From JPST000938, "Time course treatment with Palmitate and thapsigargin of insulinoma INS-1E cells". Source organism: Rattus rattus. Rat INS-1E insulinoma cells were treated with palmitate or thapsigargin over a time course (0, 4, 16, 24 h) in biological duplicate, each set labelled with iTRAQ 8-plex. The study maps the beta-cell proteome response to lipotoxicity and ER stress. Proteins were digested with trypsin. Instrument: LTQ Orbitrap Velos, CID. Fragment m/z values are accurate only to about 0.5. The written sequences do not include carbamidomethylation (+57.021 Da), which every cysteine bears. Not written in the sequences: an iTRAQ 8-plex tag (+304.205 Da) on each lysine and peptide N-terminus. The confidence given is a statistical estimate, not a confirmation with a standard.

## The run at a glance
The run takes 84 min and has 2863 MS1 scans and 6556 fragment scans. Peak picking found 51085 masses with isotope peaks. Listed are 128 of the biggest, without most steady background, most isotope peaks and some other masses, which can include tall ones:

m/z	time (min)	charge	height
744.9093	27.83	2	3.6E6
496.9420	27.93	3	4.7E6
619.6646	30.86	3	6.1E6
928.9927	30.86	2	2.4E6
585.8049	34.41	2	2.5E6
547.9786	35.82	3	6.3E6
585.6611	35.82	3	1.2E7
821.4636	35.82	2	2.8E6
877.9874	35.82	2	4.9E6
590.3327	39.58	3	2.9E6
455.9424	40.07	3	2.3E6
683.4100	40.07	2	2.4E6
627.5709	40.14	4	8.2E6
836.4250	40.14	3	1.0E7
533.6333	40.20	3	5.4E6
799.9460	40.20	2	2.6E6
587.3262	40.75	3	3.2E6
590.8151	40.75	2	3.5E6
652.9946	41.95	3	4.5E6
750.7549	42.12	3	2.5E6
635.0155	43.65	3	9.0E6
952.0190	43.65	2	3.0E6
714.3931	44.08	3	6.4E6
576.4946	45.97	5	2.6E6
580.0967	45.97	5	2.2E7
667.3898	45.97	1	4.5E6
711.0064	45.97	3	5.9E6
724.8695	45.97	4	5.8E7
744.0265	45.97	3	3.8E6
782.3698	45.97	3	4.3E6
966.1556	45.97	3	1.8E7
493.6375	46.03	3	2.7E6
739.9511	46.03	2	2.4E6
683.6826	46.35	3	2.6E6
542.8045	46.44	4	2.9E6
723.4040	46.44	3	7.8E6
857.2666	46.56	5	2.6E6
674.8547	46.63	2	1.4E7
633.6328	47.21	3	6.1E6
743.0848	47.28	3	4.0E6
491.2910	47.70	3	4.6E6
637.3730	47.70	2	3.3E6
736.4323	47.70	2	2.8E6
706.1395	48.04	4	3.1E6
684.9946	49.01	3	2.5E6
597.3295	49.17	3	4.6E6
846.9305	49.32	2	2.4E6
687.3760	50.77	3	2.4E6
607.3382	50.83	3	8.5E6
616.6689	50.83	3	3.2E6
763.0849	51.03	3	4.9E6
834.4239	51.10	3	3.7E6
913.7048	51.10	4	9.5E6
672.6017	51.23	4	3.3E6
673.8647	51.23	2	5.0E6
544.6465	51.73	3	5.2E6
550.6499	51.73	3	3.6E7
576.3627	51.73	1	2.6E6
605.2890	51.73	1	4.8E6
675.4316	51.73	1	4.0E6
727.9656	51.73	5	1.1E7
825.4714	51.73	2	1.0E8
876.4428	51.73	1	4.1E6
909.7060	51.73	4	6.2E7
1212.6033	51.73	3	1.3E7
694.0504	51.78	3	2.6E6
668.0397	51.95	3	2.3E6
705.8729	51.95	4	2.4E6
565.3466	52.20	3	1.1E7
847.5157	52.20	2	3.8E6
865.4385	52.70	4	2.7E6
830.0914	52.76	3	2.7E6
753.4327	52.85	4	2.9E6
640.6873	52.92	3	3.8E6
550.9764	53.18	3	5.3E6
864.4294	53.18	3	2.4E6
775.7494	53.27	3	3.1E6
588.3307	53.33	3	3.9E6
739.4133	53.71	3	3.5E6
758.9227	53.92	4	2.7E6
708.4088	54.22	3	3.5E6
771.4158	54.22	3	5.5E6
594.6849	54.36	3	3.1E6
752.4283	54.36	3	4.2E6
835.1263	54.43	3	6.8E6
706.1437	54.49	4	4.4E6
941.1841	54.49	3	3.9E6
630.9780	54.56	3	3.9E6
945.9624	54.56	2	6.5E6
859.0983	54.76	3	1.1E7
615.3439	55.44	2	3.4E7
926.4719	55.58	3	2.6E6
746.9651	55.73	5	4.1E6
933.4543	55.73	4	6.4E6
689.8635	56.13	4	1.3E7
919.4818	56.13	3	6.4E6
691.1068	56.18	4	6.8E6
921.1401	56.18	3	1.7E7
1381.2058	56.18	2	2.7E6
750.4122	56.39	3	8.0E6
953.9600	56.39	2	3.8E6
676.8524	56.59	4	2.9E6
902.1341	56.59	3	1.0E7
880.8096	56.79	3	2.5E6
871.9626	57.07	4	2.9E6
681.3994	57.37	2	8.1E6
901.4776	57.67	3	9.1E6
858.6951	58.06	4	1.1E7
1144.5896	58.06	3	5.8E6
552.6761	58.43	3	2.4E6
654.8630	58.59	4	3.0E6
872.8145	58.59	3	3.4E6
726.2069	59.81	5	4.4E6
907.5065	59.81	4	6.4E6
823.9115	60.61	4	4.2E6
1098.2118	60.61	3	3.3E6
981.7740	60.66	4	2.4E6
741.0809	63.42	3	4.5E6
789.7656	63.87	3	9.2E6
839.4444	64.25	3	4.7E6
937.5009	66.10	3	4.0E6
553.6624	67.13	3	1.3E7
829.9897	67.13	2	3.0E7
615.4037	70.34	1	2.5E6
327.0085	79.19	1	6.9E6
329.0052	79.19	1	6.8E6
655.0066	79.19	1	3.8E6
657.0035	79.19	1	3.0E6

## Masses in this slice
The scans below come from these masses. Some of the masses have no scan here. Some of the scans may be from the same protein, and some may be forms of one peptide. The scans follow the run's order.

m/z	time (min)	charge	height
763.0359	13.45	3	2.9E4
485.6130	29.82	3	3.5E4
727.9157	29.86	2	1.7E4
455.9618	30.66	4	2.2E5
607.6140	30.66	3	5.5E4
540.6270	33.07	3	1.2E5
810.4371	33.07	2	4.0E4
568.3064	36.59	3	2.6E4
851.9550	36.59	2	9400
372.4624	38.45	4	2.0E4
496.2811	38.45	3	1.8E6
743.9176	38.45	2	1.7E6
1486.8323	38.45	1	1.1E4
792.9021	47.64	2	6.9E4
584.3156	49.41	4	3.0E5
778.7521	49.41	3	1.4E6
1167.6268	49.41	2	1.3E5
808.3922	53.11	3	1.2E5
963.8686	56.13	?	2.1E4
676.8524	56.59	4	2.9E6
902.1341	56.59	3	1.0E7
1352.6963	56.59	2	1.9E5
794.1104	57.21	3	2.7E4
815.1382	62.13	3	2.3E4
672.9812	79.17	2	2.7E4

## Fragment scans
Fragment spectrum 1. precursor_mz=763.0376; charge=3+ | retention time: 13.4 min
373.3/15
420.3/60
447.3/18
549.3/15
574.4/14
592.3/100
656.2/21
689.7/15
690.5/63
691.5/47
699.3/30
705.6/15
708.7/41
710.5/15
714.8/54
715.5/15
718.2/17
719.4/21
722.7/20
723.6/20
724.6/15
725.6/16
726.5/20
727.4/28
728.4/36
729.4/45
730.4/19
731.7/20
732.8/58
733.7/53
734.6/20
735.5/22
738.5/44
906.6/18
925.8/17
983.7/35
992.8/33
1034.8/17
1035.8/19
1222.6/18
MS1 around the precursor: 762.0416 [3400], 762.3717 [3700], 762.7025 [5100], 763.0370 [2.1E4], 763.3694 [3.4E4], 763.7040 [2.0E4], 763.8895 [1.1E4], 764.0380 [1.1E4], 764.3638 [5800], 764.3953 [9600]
Fragment annotation: none
Plausible peptides: no confident match

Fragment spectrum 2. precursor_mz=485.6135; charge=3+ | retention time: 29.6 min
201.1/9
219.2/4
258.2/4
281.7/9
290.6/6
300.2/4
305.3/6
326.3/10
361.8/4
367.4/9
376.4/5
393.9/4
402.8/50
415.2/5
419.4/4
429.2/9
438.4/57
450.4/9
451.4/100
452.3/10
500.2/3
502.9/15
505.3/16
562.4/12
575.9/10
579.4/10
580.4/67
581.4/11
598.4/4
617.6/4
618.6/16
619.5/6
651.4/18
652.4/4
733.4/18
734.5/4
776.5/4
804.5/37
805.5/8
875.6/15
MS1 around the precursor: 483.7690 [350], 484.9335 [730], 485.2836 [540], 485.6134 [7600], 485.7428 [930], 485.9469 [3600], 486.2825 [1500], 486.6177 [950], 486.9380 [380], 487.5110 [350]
Fragment annotation:
326.3 → y3^2
361.8 → y4^2
367.4 → b4^2
376.4 → b1
393.9 → b5-18^2
402.8 → b5^2
419.4 → y5^2
429.2 → b6-18^2
438.4 → b6^2
451.4 → y1
452.3 → y1 isotope
502.9 → b7^2
505.3 → b2
562.4 → y2-18
580.4 → y2
581.4 → y2 isotope
618.6 → b3
619.5 → b3 isotope
651.4 → y3
652.4 → y3 isotope
733.4 → b4
734.5 → b4 isotope
804.5 → b5
805.5 → b5 isotope
875.6 → b6
Plausible peptides:
* AELDAAEK [0.99]
Source protein: Aspartate-beta-hydroxylase (Asph, A0ABK0M848, Rattus norvegicus)

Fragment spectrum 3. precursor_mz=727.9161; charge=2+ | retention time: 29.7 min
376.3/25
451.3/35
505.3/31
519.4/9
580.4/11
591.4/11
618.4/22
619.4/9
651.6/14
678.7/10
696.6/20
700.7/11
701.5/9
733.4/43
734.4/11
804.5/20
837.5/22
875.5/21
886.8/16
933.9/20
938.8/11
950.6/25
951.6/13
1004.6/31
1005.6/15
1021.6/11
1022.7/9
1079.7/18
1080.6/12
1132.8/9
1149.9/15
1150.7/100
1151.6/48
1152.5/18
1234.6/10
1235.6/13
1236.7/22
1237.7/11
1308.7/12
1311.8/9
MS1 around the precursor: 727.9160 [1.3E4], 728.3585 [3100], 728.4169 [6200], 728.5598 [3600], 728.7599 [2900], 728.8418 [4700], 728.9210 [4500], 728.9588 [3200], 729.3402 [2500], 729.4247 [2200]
Same neutral mass as scan 2, at another charge and at about the same time. The peaks in common include that scan's b1, b2, b3, b4, b5, b6, y1 and y2.
Fragment annotation:
376.3 → b1
451.3 → y1
505.3 → b2
580.4 → y2
618.4 → b3
619.4 → b3 isotope
733.4 → b4
734.4 → b4 isotope
804.5 → b5
837.5 → y5
875.5 → b6
950.6 → y6
951.6 → y6 isotope
1004.6 → b7
1005.6 → b7 isotope
1079.7 → y7
1080.6 → y7 isotope
Plausible peptides:
* AELDAAEK [0.99]
Source protein: Aspartate-beta-hydroxylase (Asph, A0ABK0M848, Rattus norvegicus)

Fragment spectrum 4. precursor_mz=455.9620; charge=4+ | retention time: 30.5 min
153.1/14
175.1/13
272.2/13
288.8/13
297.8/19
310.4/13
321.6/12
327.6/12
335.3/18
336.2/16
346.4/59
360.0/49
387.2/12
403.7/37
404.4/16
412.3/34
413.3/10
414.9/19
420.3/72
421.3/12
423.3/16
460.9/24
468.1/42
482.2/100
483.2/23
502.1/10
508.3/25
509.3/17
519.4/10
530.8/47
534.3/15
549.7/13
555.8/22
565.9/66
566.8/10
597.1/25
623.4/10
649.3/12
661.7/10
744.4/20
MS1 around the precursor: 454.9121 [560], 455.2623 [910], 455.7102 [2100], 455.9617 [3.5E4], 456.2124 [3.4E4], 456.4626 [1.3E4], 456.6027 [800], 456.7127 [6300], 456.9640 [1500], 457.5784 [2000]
Fragment annotation:
175.1 → y1
288.8 → b2^2
335.3 → y2
346.4 → b3^2
360.0 → b6^3
403.7 → b4^2
420.3 → b1
421.3 → b1 isotope
468.1 → y10^3
482.2 → y3
483.2 → y3 isotope
508.3 → y7^2
565.9 → y8^2
597.1 → y4
623.4 → y9^2
744.4 → y5
Plausible peptides:
* DRDDRDFDFCR [0.99]
Source protein: SR-related and CTD-associated factor 8 (Scaf8, Q63623, Rattus norvegicus)

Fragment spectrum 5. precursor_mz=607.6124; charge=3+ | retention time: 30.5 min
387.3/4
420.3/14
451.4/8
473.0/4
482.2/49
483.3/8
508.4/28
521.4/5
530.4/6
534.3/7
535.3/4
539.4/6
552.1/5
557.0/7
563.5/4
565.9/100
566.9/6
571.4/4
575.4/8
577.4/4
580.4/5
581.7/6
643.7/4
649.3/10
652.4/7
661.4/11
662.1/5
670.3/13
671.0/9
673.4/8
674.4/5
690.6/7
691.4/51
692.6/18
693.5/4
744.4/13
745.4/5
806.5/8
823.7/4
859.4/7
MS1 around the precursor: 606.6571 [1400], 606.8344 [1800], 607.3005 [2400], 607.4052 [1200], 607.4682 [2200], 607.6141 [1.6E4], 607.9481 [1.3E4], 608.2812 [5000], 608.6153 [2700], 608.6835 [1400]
The same neutral mass as scan 4, in a different charge state and at about the same time. Recurring here: that scan's b1, y3, y5, y7^2 and y8^2.
Fragment annotation:
420.3 → b1
482.2 → y3
483.3 → y3 isotope
508.4 → y7^2
539.4 → b6^2
565.9 → y8^2
661.4 → b8-18^2
670.3 → b8^2
673.4 → b3-18
691.4 → b3
692.6 → b3 isotope
744.4 → y5
745.4 → y5 isotope
806.5 → b4
859.4 → y6
Plausible peptides:
* DRDDRDFDFCR [0.99]
Source protein: SR-related and CTD-associated factor 8 (Scaf8, Q63623, Rattus norvegicus)

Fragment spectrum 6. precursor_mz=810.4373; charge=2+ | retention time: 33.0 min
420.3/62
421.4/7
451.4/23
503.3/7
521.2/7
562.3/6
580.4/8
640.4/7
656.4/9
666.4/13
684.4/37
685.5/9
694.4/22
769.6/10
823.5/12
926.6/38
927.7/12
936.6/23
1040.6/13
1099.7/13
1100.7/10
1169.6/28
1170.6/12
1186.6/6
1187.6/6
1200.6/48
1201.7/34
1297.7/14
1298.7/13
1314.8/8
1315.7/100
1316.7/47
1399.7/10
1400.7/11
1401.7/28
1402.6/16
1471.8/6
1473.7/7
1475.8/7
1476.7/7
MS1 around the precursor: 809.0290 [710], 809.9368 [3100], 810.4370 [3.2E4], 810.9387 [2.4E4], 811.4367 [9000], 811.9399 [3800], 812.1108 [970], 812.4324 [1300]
Fragment annotation:
420.3 → b1
421.4 → b1 isotope
451.4 → y1
503.3 → b2-18
521.2 → b2
562.3 → y2-18
580.4 → y2
656.4 → a3
666.4 → b3-18
684.4 → b3
685.5 → b3 isotope
694.4 → y3
823.5 → y4
926.6 → b5
927.7 → b5 isotope
936.6 → y5
1040.6 → b6
1099.7 → y6
1100.7 → y6 isotope
1169.6 → b7
1170.6 → b7 isotope
1200.6 → y7
1201.7 → y7 isotope
Plausible peptides:
* DTYIENEK [0.99]
Source protein: Dolichyl-diphosphooligosaccharide--protein glycosyltransferase subunit 1 (Rpn1, P07153, Rattus norvegicus)

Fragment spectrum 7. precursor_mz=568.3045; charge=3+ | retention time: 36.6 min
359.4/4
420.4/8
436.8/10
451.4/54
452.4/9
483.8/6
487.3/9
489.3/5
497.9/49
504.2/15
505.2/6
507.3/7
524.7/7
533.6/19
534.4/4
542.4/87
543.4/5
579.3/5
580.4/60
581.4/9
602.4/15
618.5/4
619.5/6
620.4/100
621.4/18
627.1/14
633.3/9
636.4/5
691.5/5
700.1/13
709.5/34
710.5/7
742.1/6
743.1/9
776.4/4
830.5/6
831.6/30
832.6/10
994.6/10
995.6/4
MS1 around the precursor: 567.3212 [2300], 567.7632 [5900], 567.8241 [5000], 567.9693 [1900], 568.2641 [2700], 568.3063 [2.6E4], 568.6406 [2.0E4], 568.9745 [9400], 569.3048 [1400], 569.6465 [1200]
Fragment annotation:
359.4 → b4^2
420.4 → b1
436.8 → y4^2
451.4 → y1
452.4 → y1 isotope
497.9 → b6^2
507.3 → b2
542.4 → y6^2
580.4 → y2
581.4 → y2 isotope
602.4 → b3-18
620.4 → b3
621.4 → b3 isotope
627.1 → b8^2
691.5 → y3-18
709.5 → y3
710.5 → y3 isotope
831.6 → b5
832.6 → b5 isotope
994.6 → b6
995.6 → b6 isotope
Plausible peptides:
* DSLPNYEEK [0.99]
Source protein: Acireductone dioxygenase (Adi1, Q562C9, Rattus norvegicus)

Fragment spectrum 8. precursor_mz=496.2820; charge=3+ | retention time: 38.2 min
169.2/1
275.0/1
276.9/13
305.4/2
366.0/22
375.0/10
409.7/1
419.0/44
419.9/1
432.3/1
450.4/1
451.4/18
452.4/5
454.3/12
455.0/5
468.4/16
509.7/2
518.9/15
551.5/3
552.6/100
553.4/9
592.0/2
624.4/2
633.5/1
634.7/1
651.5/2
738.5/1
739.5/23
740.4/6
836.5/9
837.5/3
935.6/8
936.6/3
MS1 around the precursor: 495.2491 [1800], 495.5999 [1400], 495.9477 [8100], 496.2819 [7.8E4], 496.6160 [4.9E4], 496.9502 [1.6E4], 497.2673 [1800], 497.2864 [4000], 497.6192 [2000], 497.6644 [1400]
Fragment annotation:
276.9 → y2^2
366.0 → y4-18^2
375.0 → y4^2
419.0 → b5^2
451.4 → y1
452.4 → b1
468.4 → b6^2
552.6 → y2
553.4 → y2 isotope
624.4 → b3
651.5 → y3
739.5 → b4
740.4 → b4 isotope
836.5 → b5
837.5 → b5 isotope
935.6 → b6
936.6 → b6 isotope
Plausible peptides:
* FGDDPVTK [0.99]
Source protein: Propionate--CoA ligase (Acss2, A0A8I6GJ11, Rattus norvegicus)

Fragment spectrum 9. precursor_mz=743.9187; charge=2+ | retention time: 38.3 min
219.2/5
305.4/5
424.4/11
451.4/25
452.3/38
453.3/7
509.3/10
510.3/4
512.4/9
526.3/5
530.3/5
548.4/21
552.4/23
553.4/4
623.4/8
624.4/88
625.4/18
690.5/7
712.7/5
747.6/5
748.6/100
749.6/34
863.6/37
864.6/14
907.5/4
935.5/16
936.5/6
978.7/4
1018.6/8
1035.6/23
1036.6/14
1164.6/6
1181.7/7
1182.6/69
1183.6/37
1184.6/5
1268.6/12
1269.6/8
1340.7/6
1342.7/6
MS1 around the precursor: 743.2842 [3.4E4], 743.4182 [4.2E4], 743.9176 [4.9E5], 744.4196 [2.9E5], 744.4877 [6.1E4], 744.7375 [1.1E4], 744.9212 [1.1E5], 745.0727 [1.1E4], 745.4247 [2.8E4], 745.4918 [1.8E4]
Same neutral mass as scan 8, at another charge and at about the same time. Shared peaks include that scan's b1, b3, b6, y1 and y2.
Fragment annotation:
424.4 → a1
451.4 → y1
452.3 → b1
453.3 → b1 isotope
509.3 → b2
510.3 → b2 isotope
552.4 → y2
553.4 → y2 isotope
624.4 → b3
625.4 → b3 isotope
748.6 → y4
749.6 → y4 isotope
863.6 → y5
864.6 → y5 isotope
907.5 → a6
935.5 → b6
936.5 → b6 isotope
978.7 → y6
1018.6 → b7-18 or y7-17
1035.6 → y7
Plausible peptides:
* FGDDPVTK [0.99]
Source protein: Propionate--CoA ligase (Acss2, A0A8I6GJ11, Rattus norvegicus)

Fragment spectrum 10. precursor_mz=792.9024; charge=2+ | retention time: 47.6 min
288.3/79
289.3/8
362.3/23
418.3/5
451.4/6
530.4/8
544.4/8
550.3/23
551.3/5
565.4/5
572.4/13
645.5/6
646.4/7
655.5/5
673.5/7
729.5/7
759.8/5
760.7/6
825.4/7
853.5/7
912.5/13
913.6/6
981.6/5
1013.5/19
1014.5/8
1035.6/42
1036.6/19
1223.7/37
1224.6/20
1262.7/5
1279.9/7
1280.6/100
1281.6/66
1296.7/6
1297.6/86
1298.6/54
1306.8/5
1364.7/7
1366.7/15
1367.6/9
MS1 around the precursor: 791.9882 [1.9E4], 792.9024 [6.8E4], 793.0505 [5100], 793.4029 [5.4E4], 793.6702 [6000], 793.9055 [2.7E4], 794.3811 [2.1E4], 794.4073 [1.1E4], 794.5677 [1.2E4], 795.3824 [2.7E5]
Fragment annotation:
288.3 → y2
362.3 → b1
544.4 → a3
550.3 → y4
551.3 → y4 isotope
572.4 → b3
645.5 → a4
655.5 → b4-18
673.5 → b4
760.7 → b5
825.4 → y6
912.5 → y7
913.6 → y7 isotope
1013.5 → y8
1014.5 → y8 isotope
1035.6 → b7
1036.6 → b7 isotope
1223.7 → y10
1224.6 → y10 isotope
1297.6 → b9
1298.6 → b9 isotope
Plausible peptides:
* GPITSCDFDLR [0.99]
Source protein: Dedicator of cytokinesis 8 (Dock8, A0A8I6A829, Rattus norvegicus)

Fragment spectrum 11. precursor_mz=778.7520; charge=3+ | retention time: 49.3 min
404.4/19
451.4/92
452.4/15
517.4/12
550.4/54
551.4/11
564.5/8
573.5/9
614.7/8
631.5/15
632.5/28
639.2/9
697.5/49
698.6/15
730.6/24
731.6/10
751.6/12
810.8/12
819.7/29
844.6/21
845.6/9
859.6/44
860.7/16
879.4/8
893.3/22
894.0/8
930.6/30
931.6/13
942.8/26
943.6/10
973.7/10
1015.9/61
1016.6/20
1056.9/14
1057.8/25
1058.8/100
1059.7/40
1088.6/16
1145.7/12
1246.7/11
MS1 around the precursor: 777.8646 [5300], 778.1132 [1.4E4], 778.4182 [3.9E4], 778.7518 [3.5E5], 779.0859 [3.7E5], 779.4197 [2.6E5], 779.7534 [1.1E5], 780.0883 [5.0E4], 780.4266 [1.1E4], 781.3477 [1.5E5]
Fragment annotation:
404.4 → b1
451.4 → y1
452.4 → y1 isotope
517.4 → b2
550.4 → y2
551.4 → y2 isotope
564.5 → b8-18^2
573.5 → b8^2
614.7 → b9-18^2
631.5 → b3
639.2 → y8^2
697.5 → y3
698.6 → y3 isotope
730.6 → b4
731.6 → b4 isotope
819.7 → b12^2
844.6 → y4
845.6 → y4 isotope
859.6 → b5
860.7 → b5 isotope
893.3 → b13^2
930.6 → b6
931.6 → b6 isotope
942.8 → b14^2
973.7 → y5
1058.8 → b7
1059.7 → b7 isotope
1088.6 → y6
1145.7 → b8
1246.7 → b9
Plausible peptides:
* VLNVEAQSTDEM[Oxidation]FVK [0.99]
Source protein: Leukocyte surface antigen CD47 (Cd47, P97829, Rattus norvegicus)

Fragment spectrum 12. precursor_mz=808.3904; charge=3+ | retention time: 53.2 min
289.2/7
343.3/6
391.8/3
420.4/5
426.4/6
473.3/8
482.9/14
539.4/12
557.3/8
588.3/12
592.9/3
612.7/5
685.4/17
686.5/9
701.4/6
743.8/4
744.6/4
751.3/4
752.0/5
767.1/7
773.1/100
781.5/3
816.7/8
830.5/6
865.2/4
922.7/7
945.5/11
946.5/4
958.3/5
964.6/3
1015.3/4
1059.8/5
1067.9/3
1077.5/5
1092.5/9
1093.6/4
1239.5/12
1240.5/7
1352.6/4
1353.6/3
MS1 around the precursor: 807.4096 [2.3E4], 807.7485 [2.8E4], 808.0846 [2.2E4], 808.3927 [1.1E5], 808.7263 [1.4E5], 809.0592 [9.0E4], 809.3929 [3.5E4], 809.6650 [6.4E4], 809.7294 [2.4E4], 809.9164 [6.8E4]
Fragment annotation:
289.2 → y3
343.3 → b3^2
420.4 → b1
473.3 → y5
539.4 → b2-18
557.3 → b2
588.3 → y6
592.9 → b7^2
685.4 → b3
686.5 → b3 isotope
701.4 → y7
781.5 → b4-17
830.5 → y8
945.5 → y9
946.5 → y9 isotope
1092.5 → y10
1093.6 → y10 isotope
1239.5 → y11
1240.5 → y11 isotope
1352.6 → y12
1353.6 → y12 isotope
Plausible peptides:
* DHQP[Oxidation]CIIFM[Oxidation]DEIDAIGGR [0.85]
Source protein: 26S proteasome regulatory subunit 10B (Psmc6, A6KDZ6, Rattus norvegicus)

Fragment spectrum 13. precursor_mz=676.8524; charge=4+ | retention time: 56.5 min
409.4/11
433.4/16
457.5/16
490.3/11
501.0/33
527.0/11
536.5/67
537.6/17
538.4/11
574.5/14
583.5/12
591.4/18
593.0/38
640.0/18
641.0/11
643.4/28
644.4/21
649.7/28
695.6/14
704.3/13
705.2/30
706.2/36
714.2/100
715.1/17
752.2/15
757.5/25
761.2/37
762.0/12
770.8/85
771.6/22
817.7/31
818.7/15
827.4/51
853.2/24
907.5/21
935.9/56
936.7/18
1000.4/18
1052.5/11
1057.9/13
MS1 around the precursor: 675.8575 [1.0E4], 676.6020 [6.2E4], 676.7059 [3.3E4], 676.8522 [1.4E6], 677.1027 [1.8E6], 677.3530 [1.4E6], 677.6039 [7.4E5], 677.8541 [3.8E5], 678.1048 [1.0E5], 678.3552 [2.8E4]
Fragment annotation:
433.4 → b2
457.5 → y7^2
490.3 → b3
501.0 → y8^2
536.5 → y9^2
591.4 → b4
593.0 → y10^2
643.4 → y5
649.7 → y11^2
695.6 → b11-18^2
704.3 → b11^2
706.2 → b5
714.2 → y12^2
757.5 → y6
761.2 → b12^2
770.8 → y13^2
817.7 → b13^2
827.4 → y14^2
853.2 → b14^2
907.5 → y15^2
935.9 → y16^2
1000.4 → y17^2 or y8
1052.5 → b8
1057.9 → y18^2
Plausible peptides:
* GAGTDEGCLIEILASRNPEEIR [0.99]
Source protein: Annexin A4 (Anxa4, P55260, Rattus norvegicus)

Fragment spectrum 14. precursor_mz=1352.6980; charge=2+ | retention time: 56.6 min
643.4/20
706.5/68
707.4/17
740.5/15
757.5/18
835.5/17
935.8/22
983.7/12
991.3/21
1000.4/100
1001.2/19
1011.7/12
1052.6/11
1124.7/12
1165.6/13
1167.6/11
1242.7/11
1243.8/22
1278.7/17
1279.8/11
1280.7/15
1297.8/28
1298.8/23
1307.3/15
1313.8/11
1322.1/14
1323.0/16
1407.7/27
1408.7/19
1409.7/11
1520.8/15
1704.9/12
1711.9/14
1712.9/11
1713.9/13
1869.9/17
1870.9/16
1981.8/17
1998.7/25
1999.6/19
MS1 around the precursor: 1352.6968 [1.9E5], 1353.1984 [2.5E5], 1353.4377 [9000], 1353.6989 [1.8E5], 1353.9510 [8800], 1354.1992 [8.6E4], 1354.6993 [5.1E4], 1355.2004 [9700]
Same neutral mass as scan 13, at another charge and at about the same time. Recurring here: that scan's b5, b8, y5, y6 and y16^2.
Fragment annotation:
643.4 → y5
706.5 → b5
707.4 → b5 isotope
740.5 → y6-17
757.5 → y6
835.5 → b6
935.8 → y16^2
1000.4 → y17^2 or y8
1052.6 → b8
1165.6 → b9
1167.6 → y10-17
1278.7 → b10
1280.7 → y11-17
1297.8 → y11
1298.8 → y11 isotope
1407.7 → b11
1408.7 → b11 isotope
1520.8 → b12
1704.9 → b14
Plausible peptides:
* GAGTDEGCLIEILASRNPEEIR [0.90]
Source protein: Annexin A4 (Anxa4, P55260, Rattus norvegicus)

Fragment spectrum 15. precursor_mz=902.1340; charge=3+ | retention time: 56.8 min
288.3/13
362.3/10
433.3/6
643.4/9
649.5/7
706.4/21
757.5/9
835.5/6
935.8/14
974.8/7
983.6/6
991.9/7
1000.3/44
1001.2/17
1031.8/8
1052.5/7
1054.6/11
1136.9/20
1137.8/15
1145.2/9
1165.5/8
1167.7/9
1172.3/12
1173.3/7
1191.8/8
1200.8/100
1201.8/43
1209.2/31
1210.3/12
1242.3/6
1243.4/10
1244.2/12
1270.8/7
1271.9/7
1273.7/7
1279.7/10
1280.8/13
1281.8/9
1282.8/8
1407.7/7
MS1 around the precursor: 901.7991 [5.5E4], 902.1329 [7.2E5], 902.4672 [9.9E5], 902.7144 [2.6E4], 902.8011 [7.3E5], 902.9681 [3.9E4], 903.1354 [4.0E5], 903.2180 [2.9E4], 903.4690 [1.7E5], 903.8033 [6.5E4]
The same neutral mass as scan 13, in a different charge state and at about the same time. Recurring here: scan 13's b2, b5, b8, y5, y6, y11^2 and y16^2.
Fragment annotation:
288.3 → y2
362.3 → b1
433.3 → b2
643.4 → y5
649.5 → y11^2
706.4 → b5
757.5 → y6
835.5 → b6
935.8 → y16^2
974.8 → b16^2
983.6 → y8-17
1000.3 → y17^2
1031.8 → b17^2
1052.5 → b8
1054.6 → y9-17
1136.9 → y20^2
1165.5 → b9
1167.7 → y10-17
1172.3 → y21^2
1209.2 → b20^2
1279.7 → y11-18
1280.8 → y11-17
1281.8 → y11-17 isotope
1407.7 → b11
Plausible peptides:
* GAGTDEGCLIEILASRNPEEIR [0.99]
Source protein: Annexin A4 (Anxa4, P55260, Rattus norvegicus)

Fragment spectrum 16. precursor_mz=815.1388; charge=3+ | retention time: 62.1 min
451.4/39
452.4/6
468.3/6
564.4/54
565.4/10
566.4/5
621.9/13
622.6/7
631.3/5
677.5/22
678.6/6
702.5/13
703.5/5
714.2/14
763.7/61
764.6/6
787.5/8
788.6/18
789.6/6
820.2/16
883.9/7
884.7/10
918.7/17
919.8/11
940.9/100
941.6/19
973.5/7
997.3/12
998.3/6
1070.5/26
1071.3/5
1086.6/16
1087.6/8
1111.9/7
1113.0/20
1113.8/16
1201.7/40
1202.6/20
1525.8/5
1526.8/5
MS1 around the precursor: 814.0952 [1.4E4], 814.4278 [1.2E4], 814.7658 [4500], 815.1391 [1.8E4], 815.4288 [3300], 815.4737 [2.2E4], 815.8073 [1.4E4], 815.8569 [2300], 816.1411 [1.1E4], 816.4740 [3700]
Fragment annotation:
451.4 → y1
452.4 → y1 isotope
468.3 → b1
564.4 → y2
565.4 → y2 isotope
621.9 → y8^2
631.3 → b2
677.5 → y3
678.6 → y3 isotope
702.5 → b3
703.5 → b3 isotope
714.2 → b10^2
763.7 → b11^2
787.5 → y4-18
788.6 → y4-17
789.6 → y4-17 isotope
820.2 → b12^2
883.9 → b13^2
918.7 → y5
919.8 → y5 isotope
940.9 → b14^2
973.5 → b6
997.3 → b15^2
1086.6 → b7
1087.6 → b7 isotope
1201.7 → b8
1202.6 → b8 isotope
1525.8 → b11
1526.8 → b11 isotope
Plausible peptides:
* YYAVGDIDPQVIQLLK [0.99]
Source protein: PAX-interacting protein 1 (Paxip1, A0ABK0M0L4, Rattus norvegicus)

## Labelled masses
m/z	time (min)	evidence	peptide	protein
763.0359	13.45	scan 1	unlabelled	-
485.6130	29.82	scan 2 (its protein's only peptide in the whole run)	AELDAAEK	Asph (rests on one peptide)
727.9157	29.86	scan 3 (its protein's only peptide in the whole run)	AELDAAEK	Asph (rests on one peptide)
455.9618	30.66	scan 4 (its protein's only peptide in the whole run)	DRDDRDFDFCR	Scaf8 (rests on one peptide)
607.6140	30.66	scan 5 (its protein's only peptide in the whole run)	DRDDRDFDFCR	Scaf8 (rests on one peptide)
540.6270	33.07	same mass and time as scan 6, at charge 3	DTYIENEK	Rpn1
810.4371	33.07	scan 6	DTYIENEK	Rpn1
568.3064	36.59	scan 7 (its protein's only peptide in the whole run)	DSLPNYEEK	Adi1 (rests on one peptide)
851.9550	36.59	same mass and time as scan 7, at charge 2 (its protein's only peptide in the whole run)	DSLPNYEEK	Adi1 (rests on one peptide)
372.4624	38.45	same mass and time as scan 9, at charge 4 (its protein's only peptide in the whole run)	FGDDPVTK	Acss2 (rests on one peptide)
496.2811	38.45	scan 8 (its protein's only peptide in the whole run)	FGDDPVTK	Acss2 (rests on one peptide)
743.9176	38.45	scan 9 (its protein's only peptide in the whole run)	FGDDPVTK	Acss2 (rests on one peptide)
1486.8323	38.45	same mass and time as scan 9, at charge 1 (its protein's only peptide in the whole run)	FGDDPVTK	Acss2 (rests on one peptide)
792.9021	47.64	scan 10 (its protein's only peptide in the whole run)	GPITSCDFDLR	Dock8 (rests on one peptide)
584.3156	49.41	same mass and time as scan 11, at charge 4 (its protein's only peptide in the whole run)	VLNVEAQSTDEM[Oxidation]FVK	Cd47 (rests on one peptide)
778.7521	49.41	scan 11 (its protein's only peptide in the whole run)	VLNVEAQSTDEM[Oxidation]FVK	Cd47 (rests on one peptide)
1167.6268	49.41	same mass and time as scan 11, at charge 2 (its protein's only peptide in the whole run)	VLNVEAQSTDEM[Oxidation]FVK	Cd47 (rests on one peptide)
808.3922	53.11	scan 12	DHQP[Oxidation]CIIFM[Oxidation]DEIDAIGGR	Psmc6
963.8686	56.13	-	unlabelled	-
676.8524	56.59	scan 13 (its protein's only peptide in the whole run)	GAGTDEGCLIEILASRNPEEIR	Anxa4 (rests on one peptide)
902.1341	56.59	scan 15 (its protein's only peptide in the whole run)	GAGTDEGCLIEILASRNPEEIR	Anxa4 (rests on one peptide)
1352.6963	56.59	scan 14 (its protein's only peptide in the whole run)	GAGTDEGCLIEILASRNPEEIR	Anxa4 (rests on one peptide)
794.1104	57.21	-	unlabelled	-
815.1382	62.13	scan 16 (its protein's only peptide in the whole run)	YYAVGDIDPQVIQLLK	Paxip1 (rests on one peptide)
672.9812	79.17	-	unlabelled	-